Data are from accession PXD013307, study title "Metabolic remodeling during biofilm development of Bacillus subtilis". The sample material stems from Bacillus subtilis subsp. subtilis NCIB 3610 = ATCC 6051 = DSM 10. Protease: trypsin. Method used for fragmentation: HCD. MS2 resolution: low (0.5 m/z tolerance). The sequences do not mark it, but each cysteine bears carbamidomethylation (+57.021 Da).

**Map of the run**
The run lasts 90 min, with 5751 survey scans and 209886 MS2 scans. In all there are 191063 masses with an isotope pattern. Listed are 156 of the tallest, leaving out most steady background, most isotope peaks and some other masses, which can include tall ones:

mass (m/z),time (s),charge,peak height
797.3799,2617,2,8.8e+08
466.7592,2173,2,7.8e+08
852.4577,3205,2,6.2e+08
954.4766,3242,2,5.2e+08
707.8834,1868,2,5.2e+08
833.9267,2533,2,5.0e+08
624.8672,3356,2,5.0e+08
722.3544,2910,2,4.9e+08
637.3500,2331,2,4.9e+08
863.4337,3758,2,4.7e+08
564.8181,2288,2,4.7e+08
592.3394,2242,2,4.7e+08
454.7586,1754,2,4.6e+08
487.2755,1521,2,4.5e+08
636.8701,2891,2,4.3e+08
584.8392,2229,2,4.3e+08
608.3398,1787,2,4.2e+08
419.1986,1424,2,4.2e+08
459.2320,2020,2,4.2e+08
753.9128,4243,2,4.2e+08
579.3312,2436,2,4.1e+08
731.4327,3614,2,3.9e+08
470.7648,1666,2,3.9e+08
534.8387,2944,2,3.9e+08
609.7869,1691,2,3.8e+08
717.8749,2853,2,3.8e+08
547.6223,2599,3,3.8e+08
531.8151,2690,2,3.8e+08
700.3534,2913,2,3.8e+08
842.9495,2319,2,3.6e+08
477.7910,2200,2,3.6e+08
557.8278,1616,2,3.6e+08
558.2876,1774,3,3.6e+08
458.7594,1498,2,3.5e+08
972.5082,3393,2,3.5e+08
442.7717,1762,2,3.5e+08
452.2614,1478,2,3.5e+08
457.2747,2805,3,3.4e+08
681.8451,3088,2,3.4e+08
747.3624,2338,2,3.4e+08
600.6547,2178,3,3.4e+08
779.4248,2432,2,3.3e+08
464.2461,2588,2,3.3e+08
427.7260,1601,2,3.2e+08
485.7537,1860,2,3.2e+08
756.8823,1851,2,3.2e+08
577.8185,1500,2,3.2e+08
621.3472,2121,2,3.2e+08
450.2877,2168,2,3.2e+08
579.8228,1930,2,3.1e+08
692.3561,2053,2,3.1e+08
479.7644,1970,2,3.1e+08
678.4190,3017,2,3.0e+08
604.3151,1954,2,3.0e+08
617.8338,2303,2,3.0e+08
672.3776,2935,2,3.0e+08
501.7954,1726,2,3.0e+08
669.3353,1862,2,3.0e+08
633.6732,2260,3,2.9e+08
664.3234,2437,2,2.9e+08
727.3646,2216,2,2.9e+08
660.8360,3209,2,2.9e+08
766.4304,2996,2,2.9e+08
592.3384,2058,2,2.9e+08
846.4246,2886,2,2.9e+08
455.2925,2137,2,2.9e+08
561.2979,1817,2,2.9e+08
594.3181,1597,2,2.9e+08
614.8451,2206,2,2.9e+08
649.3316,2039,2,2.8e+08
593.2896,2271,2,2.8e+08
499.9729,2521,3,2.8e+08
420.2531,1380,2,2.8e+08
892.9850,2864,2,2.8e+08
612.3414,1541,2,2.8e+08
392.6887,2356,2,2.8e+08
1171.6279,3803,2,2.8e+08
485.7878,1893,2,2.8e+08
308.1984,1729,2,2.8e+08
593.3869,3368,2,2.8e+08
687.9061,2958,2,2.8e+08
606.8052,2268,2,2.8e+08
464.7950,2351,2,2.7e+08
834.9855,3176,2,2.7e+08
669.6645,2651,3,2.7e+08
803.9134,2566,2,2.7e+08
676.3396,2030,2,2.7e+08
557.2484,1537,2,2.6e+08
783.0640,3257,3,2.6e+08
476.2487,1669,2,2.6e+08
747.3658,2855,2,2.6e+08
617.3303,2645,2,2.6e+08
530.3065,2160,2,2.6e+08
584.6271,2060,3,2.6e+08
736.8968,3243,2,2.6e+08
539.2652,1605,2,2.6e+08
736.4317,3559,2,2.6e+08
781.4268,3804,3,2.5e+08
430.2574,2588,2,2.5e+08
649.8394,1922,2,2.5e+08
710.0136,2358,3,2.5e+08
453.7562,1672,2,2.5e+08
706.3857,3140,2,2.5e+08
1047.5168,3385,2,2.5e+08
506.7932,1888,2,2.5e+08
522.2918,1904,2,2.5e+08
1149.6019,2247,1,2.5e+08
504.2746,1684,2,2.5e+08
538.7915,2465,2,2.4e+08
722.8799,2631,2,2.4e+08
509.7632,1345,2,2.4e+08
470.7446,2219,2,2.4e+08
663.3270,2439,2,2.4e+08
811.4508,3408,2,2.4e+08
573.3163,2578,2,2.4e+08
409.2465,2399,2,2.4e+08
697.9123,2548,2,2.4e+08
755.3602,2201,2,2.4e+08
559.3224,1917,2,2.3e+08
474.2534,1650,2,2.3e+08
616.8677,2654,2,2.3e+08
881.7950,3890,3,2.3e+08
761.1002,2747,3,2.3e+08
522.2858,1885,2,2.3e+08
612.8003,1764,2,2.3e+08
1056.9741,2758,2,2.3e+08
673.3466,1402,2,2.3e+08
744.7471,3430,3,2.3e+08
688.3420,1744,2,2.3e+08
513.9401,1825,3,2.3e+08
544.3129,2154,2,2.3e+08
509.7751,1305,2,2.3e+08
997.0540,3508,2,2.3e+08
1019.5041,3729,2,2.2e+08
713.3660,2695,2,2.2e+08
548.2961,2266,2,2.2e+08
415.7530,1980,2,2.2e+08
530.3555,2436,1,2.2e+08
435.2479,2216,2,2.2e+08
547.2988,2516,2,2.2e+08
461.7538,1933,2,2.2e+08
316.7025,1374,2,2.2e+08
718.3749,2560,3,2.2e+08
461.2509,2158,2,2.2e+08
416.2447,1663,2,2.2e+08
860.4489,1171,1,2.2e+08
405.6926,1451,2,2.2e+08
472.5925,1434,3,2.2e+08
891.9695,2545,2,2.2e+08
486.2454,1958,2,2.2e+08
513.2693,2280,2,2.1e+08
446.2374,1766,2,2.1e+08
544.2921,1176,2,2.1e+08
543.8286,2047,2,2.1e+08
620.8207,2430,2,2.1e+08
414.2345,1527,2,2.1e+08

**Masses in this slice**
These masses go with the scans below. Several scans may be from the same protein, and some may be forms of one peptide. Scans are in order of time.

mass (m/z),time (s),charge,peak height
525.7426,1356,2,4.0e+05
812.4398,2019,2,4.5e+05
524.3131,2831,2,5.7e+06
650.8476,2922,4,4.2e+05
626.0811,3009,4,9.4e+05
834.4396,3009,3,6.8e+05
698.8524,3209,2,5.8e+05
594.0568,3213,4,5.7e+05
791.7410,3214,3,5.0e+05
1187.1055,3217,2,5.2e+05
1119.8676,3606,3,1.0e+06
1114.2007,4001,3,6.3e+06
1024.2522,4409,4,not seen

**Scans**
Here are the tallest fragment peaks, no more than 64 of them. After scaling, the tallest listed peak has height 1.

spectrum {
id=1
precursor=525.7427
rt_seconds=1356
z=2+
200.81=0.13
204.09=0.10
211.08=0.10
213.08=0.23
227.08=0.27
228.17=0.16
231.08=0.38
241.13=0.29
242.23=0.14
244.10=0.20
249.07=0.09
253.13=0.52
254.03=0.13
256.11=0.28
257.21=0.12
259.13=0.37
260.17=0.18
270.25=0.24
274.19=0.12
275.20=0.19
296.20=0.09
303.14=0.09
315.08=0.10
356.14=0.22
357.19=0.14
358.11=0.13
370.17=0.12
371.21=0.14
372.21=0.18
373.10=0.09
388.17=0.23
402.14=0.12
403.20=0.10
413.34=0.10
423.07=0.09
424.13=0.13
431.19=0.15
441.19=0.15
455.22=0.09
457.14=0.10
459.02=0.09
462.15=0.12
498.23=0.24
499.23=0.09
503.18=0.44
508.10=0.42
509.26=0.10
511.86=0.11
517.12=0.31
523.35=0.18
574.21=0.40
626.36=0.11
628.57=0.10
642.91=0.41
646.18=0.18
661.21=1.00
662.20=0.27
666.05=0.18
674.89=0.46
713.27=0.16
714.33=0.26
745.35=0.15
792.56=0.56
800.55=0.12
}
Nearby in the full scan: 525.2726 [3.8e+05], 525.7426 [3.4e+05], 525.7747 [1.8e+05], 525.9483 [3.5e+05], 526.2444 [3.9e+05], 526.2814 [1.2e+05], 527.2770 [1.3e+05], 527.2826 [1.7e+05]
Candidate: EEMSADQLK (almost certain, 99%)
Identified fragments: a2 at 231.08, b2 at 259.13, y2 at 260.17, y3-H2O at 370.17, y3 at 388.17, y4 at 503.18, p-H2O(2+) at 517.12, y5 at 574.21, y6 at 661.21, y6 M+1 at 662.20

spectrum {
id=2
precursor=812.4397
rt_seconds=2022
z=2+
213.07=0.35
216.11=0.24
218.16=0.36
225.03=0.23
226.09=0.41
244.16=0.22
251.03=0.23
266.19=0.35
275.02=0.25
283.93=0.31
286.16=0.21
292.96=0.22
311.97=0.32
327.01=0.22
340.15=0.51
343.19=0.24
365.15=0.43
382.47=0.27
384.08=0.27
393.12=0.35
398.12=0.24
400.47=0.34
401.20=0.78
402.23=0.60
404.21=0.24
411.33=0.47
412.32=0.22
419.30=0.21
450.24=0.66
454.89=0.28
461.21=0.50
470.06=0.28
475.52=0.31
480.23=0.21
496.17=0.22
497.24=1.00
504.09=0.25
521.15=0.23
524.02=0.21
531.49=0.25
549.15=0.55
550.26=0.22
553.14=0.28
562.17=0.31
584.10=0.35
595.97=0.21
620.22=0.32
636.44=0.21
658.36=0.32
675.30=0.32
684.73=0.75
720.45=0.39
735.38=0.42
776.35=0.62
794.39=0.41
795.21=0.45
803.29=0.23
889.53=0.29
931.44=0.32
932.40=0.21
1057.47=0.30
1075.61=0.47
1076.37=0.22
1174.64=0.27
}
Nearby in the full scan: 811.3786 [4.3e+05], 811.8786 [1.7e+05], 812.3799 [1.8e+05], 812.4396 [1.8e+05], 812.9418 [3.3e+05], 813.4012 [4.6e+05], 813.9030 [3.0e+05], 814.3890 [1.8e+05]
Candidate: LAAHGVADITLTGGEAK (almost certain, 99%)
Identified fragments: y2 at 218.16, b4 at 393.12, y4 at 404.21, b5 at 450.24, y5 at 461.21, b6 at 549.15, b6 M+1 at 550.26, y6 at 562.17, b7 at 620.22, y7 at 675.30, y15(2+) at 720.45, b8 at 735.38, y8 at 776.35, p-H2O(2+) at 803.29, y9 at 889.53, b10-H2O at 931.44, b10-H2O M+1 at 932.40, y11 at 1075.61, y12 at 1174.64

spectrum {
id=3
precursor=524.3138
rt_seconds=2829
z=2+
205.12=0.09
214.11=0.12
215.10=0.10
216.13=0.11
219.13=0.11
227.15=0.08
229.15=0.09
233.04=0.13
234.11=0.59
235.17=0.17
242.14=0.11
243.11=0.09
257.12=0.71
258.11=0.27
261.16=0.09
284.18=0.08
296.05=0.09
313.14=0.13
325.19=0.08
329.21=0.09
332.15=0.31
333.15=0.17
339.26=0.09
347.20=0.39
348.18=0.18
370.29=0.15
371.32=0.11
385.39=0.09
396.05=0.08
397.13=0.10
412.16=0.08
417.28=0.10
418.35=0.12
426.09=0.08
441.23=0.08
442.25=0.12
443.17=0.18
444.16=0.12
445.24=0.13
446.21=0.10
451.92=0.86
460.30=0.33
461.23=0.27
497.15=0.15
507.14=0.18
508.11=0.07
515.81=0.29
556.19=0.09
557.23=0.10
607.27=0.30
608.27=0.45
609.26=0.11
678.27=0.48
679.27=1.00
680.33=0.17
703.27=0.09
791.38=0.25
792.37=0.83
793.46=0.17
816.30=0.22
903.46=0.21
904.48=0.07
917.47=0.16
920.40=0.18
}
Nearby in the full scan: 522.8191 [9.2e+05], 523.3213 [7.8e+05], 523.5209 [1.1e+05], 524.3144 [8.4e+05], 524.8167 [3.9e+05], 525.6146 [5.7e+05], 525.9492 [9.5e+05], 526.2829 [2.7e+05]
Candidate: GAQLAFLLSK (almost certain, 99%)
Identified fragments: y2-H2O at 216.13, a3 at 229.15, y2 at 234.11, b3 at 257.12, y3-H2O at 329.21, y3 at 347.20, b4 at 370.29, b5 at 441.23, y4-H2O at 442.25, y4 at 460.30, y5 at 607.27, y6 at 678.27, y7 at 791.38

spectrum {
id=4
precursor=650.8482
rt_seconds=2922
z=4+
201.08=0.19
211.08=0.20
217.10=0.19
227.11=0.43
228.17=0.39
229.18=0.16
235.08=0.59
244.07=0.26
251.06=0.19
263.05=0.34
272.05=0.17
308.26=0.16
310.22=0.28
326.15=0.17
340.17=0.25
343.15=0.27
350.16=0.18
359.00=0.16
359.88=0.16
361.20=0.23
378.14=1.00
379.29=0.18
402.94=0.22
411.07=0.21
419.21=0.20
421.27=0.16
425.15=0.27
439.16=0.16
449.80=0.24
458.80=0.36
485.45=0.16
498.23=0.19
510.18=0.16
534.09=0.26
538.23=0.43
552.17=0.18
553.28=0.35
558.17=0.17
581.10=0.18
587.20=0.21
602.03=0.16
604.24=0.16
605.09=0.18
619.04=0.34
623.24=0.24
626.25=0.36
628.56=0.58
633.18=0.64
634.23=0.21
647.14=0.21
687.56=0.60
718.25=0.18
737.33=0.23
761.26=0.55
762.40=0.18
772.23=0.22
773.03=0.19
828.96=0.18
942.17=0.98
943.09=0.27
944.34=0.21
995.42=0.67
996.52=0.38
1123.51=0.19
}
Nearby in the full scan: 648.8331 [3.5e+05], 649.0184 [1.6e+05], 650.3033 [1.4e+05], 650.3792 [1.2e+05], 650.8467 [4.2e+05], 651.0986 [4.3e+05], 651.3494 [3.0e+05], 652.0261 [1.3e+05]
Candidate: VKDFDLPELAVHLQPHGAVMIDR (almost certain, 99%)
Identified fragments: b2-NH3 at 211.08, y2-H2O at 272.05, b3-NH3 at 326.15, b3 at 343.15, b6(2+) at 359.88, y3 at 402.94, y8(2+) or b12-H2O(3+) at 449.80, y12(3+) at 458.80, y9(2+) at 498.23, y4 at 534.09, y15(3+) at 553.28, b5-H2O at 587.20, b5 at 605.09, y11(2+) at 619.04, y17(3+) at 628.56, y5 at 633.18, y5 M+1 at 634.23, y12(2+) at 687.56, b6 at 718.25, y13(2+) at 737.33, y7 at 761.26, y7 M+1 at 762.40, y14(2+) at 772.23, y15(2+) at 828.96, y17(2+) at 942.17, y9 at 995.42, y9 M+1 at 996.52, y10 at 1123.51

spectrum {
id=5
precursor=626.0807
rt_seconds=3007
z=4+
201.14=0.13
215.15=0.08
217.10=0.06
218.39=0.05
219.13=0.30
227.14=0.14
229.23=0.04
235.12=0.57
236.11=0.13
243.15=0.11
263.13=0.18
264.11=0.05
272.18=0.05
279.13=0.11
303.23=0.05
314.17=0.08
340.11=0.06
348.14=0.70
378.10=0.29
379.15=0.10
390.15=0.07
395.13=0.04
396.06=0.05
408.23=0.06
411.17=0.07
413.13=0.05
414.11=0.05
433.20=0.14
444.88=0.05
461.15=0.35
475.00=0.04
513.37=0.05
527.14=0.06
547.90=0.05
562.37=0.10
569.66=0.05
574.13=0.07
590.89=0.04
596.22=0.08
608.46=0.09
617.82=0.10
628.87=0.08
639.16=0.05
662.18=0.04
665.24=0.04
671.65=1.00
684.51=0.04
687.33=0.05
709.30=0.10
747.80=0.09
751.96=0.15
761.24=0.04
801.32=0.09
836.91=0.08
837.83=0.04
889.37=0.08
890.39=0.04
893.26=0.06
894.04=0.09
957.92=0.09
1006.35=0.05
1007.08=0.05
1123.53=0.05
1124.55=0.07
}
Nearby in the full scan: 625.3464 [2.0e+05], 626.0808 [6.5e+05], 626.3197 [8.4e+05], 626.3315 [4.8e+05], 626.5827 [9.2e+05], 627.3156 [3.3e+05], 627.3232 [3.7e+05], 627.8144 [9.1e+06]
Candidate: DFDLPELAVHLQPHGAVMIDRK (almost certain, 99%)
Identified fragments: a2 at 235.12, b2 at 263.13, y2 at 303.23, b3 at 378.10, b3 M+1 at 379.15, y4-H2O at 513.37, y10(2+) at 562.37, y14(2+) at 801.32, y15(2+) at 836.91, y8 at 889.37, y8 M+1 at 890.39, y16(2+) at 893.26, y17(2+) at 957.92, y18(2+) at 1006.35, y10 at 1123.53

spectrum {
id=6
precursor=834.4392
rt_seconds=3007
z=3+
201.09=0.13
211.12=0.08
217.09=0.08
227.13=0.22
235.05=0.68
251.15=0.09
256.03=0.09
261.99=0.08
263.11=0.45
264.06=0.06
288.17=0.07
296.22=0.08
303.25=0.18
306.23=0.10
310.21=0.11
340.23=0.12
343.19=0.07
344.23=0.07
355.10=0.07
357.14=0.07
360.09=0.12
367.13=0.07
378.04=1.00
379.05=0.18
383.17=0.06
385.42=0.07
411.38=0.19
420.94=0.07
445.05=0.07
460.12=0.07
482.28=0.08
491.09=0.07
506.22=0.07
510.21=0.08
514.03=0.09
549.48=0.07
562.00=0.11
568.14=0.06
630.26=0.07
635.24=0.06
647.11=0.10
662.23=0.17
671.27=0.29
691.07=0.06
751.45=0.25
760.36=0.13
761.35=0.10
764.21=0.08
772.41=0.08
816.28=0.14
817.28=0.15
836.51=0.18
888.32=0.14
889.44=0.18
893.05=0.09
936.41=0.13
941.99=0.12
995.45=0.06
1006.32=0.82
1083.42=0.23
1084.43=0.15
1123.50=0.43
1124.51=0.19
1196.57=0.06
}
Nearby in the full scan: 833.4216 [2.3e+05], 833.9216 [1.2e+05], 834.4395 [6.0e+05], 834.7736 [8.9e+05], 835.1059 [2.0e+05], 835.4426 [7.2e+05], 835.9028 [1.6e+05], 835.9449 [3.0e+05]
Same neutral mass as scan 5, at another charge and at about the same time. The peaks in common include that scan's b2, b3, y2, y8, y10, y15(2+), y16(2+) and y18(2+).
Candidate: DFDLPELAVHLQPHGAVMIDRK (almost certain, 99%)
Identified fragments: a2 at 235.05, b2 at 263.11, y2 at 303.25, b3-H2O at 360.09, b3 at 378.04, b3 M+1 at 379.05, b4 at 491.09, y5 at 662.23, y18(3+) at 671.27, y13(2+) at 751.45, y15(2+) at 836.51, y8 at 889.44, y16(2+) at 893.05, y18(2+) at 1006.32, y10 at 1123.50, y10 M+1 at 1124.51

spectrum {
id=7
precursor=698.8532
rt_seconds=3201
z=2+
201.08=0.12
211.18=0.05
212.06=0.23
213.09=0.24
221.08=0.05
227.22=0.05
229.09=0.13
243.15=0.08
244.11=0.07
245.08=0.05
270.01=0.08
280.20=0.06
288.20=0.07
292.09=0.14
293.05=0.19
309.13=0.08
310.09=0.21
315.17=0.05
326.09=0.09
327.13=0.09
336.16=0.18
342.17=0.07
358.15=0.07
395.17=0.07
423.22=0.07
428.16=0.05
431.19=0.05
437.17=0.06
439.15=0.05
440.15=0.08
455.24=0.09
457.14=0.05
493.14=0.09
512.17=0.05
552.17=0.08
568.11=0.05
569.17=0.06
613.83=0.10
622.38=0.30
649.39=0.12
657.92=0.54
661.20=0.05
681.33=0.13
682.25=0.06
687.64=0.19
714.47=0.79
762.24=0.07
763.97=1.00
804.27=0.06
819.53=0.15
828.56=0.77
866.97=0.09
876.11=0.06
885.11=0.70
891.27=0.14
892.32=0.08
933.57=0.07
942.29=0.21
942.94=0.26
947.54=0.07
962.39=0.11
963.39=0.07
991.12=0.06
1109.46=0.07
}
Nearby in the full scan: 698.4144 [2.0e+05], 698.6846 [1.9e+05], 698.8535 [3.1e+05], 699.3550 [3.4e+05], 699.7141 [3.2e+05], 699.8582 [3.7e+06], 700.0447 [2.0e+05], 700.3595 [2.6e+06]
Candidate: unassigned

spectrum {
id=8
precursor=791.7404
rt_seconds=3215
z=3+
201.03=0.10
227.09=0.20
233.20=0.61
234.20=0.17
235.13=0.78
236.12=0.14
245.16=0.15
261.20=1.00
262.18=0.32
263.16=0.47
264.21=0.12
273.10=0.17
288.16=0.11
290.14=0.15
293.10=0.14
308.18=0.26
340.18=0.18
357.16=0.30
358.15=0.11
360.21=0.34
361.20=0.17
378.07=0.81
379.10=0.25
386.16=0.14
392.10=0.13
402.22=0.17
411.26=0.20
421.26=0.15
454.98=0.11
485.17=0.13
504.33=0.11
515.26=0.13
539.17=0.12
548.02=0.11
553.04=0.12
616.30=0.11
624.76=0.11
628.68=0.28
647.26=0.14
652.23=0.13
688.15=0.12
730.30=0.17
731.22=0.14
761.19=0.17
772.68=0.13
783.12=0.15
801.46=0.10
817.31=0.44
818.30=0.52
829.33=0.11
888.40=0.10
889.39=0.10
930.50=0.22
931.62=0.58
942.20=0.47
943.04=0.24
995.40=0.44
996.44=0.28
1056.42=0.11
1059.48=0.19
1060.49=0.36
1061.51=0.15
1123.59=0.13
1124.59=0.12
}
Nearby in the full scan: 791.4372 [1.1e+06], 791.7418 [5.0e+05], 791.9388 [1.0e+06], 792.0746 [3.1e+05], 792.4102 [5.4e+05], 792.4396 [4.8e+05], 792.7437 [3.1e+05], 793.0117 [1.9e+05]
Compared with scan 5, the neutral mass is about 128.09 Da lighter. Recurring here: that scan's b2 and b3. Moved by the same mass, divided by the ion's charge: that scan's y8 to 761.19 (y7 here), y10 to 995.40 (y9 here), y15(2+) to 772.68 (y14(2+) here), y16(2+) to 829.33 (y15(2+) here), y18(2+) to 942.20 (y17(2+) here).
Candidate: DFDLPELAVHLQPHGAVMIDR (highly likely, 90%)
Identified fragments: a2 at 235.13, b2 at 263.16, y2-NH3 at 273.10, y2 at 290.14, b3 at 378.07, b3 M+1 at 379.10, y3-NH3 at 386.16, y5-NH3 at 616.30, y7 at 761.19, y14(2+) at 772.68, y15(2+) at 829.33, y17(2+) at 942.20, y9 at 995.40, y9 M+1 at 996.44, y19(2+) at 1056.42, y10 at 1123.59, y10 M+1 at 1124.59

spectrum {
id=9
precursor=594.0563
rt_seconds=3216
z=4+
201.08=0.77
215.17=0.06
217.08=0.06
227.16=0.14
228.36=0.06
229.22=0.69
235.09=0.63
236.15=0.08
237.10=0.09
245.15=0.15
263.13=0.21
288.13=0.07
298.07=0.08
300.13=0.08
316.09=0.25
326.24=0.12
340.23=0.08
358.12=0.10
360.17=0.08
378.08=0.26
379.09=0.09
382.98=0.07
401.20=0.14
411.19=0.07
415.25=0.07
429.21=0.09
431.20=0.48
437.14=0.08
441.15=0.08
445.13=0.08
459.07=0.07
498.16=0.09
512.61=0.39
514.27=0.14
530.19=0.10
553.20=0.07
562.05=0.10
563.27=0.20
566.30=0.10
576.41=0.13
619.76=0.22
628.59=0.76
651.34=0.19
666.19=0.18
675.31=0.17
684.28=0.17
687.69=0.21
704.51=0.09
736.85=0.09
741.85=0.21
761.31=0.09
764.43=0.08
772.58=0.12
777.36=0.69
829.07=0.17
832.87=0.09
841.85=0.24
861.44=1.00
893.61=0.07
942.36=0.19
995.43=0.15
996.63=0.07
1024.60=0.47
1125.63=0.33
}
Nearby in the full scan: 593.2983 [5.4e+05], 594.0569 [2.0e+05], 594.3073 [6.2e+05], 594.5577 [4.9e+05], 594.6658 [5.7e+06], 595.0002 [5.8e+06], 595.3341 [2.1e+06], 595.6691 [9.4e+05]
Same neutral mass as scan 8, at another charge and at about the same time. The peaks in common include that scan's b2, b3, y7, y9, y14(2+), y15(2+) and y17(2+).
Candidate: DFDLPELAVHLQPHGAVMIDR (almost certain, 99%)
Identified fragments: a2 at 235.09, b2-H2O at 245.15, b2 at 263.13, b3-H2O at 360.17, b3 at 378.08, b3 M+1 at 379.09, y17(3+) at 628.59, y18(3+) at 666.19, y12(2+) at 687.69, y6 or y19(3+) at 704.51, y13(2+) at 736.85, y7 at 761.31, y14(2+) at 772.58, y15(2+) at 829.07, y16(2+) at 893.61, y17(2+) at 942.36, y9 at 995.43

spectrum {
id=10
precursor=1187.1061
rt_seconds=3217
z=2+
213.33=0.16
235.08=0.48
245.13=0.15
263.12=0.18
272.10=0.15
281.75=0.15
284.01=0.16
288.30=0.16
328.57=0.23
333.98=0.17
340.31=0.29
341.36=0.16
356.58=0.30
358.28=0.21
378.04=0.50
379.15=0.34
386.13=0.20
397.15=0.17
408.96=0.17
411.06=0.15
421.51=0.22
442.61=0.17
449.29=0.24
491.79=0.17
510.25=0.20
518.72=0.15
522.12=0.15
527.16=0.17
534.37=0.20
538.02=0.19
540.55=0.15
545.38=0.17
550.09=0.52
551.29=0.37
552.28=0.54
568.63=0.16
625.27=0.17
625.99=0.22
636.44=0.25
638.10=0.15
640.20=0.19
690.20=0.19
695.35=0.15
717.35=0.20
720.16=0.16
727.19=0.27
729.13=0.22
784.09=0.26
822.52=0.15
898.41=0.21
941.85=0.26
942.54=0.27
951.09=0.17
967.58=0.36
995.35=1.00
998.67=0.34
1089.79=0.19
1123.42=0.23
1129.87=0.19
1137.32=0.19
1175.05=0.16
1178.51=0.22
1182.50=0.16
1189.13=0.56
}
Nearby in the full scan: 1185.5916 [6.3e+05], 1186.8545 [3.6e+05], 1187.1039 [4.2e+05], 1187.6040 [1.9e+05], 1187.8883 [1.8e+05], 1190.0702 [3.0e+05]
The same neutral mass as scan 9, at another charge and at about the same time. The peaks in common include scan 9's b2, b3 and y9.
Candidate: DFDLPELAVHLQPHGAVMIDR (almost certain, 98%)
Identified fragments: a2 at 235.08, b2-H2O at 245.13, b2 at 263.12, y2-H2O at 272.10, b3 at 378.04, y3-NH3 at 386.13, y4 at 534.37, b6 at 717.35, y8 at 898.41, y9 at 995.35, y18(2+) at 998.67, y10 at 1123.42, b10 at 1137.32

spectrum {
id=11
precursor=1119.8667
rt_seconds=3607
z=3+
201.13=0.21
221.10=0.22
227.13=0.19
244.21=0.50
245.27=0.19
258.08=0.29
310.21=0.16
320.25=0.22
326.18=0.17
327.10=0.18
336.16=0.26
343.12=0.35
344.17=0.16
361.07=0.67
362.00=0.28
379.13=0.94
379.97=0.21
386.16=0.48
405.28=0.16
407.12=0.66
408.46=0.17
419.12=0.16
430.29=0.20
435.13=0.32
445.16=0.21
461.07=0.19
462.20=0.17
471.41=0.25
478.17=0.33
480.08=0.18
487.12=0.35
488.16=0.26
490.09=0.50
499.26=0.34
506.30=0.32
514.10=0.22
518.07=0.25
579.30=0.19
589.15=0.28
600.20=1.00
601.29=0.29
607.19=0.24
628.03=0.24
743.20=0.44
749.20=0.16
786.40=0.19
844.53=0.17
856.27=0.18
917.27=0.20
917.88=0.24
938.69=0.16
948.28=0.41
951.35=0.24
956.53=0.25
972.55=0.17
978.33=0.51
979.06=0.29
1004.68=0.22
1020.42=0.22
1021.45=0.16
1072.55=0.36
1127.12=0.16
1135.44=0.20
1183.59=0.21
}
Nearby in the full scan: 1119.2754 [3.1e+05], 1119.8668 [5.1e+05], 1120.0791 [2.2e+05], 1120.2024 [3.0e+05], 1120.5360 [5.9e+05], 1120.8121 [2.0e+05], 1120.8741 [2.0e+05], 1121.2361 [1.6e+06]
Candidate: ADGYVTPCQLEDLPLGHILEDSM[+15.9949]ADIGSPAR selected as M+1 (highly likely, 90%)
Identified fragments: b3 or y5(2+) at 244.21, y3-NH3 at 326.18, y3 at 343.12, b4 at 407.12, y4 at 430.29, y5 at 487.12, b5 at 506.30, b6-H2O at 589.15, y6 at 600.20, y6 M+1 at 601.29, b6 at 607.19, y8 at 786.40, y18(2+) at 948.28, y26(3+) at 951.35, y19(2+) at 1004.68, y10 at 1020.42, y10 M+1 at 1021.45, y11 at 1135.44

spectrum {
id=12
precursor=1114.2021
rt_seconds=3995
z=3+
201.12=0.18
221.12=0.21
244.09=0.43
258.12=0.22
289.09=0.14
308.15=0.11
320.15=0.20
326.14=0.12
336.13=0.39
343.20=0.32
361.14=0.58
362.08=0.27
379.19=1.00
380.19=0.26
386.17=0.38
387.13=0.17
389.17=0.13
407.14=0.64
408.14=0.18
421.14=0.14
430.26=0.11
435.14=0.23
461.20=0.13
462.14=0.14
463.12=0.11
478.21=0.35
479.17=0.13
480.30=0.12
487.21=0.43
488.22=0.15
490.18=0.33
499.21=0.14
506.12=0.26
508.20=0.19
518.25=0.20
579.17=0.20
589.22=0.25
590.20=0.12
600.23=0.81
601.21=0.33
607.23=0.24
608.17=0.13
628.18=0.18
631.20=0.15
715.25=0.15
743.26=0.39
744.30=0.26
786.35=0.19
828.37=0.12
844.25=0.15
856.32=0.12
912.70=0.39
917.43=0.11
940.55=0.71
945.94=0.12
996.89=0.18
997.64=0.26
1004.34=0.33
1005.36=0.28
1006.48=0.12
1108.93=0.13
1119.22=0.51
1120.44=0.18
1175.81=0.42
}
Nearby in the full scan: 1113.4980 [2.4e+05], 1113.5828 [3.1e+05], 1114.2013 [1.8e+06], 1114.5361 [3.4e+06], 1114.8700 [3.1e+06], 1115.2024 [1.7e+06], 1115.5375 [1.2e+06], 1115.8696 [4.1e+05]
Candidate: ADGYVTPCQLEDLPLGHILEDSMADIGSPAR (highly likely, 90%)
Identified fragments: b3 at 244.09, y3-NH3 at 326.14, y3 at 343.20, b4-H2O at 389.17, b4 at 407.14, b4 M+1 at 408.14, y4 at 430.26, y5 at 487.21, y5 M+1 at 488.22, b5 at 506.12, a6 at 579.17, b6-H2O at 589.22, b6-H2O M+1 at 590.20, y6 at 600.23, y6 M+1 at 601.21, b6 at 607.23, b6 M+1 at 608.17, y7 at 715.25, y8 at 786.35, b16-H2O(2+) at 856.32, y9 at 917.43, y26(3+) at 945.94, y19(2+) at 996.89, y10 at 1004.34

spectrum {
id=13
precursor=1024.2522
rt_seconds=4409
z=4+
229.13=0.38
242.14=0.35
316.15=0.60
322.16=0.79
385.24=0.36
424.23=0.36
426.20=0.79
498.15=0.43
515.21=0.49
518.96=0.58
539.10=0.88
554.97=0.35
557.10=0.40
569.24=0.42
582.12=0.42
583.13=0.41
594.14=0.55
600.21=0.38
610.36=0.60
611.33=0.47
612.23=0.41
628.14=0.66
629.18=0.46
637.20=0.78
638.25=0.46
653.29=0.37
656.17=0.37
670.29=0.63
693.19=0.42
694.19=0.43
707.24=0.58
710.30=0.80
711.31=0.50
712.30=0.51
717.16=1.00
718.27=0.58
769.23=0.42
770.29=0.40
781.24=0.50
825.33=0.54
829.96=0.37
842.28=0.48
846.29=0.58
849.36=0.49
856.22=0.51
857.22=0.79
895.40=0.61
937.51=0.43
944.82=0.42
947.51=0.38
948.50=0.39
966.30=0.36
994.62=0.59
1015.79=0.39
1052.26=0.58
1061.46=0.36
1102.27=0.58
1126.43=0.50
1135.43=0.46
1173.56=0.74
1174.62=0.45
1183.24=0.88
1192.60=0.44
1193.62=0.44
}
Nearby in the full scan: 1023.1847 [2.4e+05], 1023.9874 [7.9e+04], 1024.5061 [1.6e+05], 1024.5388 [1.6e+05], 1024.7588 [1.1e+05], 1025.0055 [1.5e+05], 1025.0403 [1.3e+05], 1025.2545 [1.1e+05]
Candidate: LSEANIPVIVAMTINESNADEVSDVVEQCANAGAFIFR (highly likely, 90%)
Identified fragments: y2 at 322.16, b5 at 515.21, y4 at 582.12, y5 at 653.29, y6 at 710.30, y7 at 781.24, y8 at 895.40, b9 at 937.51, y9 at 966.30, y10 at 1126.43

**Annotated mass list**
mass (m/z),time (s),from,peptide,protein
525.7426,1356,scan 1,EEMSADQLK,skfB
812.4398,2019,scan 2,LAAHGVADITLTGGEAK,skfB
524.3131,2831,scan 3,GAQLAFLLSK,skfB
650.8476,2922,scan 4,VKDFDLPELAVHLQPHGAVMIDR,skfB
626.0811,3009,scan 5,DFDLPELAVHLQPHGAVMIDRK,skfB
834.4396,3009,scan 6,DFDLPELAVHLQPHGAVMIDRK,skfB
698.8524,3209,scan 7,unknown,-
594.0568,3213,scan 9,DFDLPELAVHLQPHGAVMIDR,skfB
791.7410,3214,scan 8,DFDLPELAVHLQPHGAVMIDR,skfB
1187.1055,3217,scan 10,DFDLPELAVHLQPHGAVMIDR,skfB
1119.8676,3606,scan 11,ADGYVTPCQLEDLPLGHILEDSM[+15.9949]ADIGSPAR selected as M+1,skfB
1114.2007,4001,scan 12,ADGYVTPCQLEDLPLGHILEDSMADIGSPAR,skfB
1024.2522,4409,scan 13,LSEANIPVIVAMTINESNADEVSDVVEQCANAGAFIFR,skfB

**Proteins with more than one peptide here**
- Scans 1, 2, 3, 4, 5, 6, 8, 9, 10, 11, 12 and 13: 8 peptides of Sporulation killing factor maturation protein SkfB (skfB, O31423). These scans cover residues 6-29, 40-49, 66-74, 148-164, 239-276 and 344-374 of its 410 residues.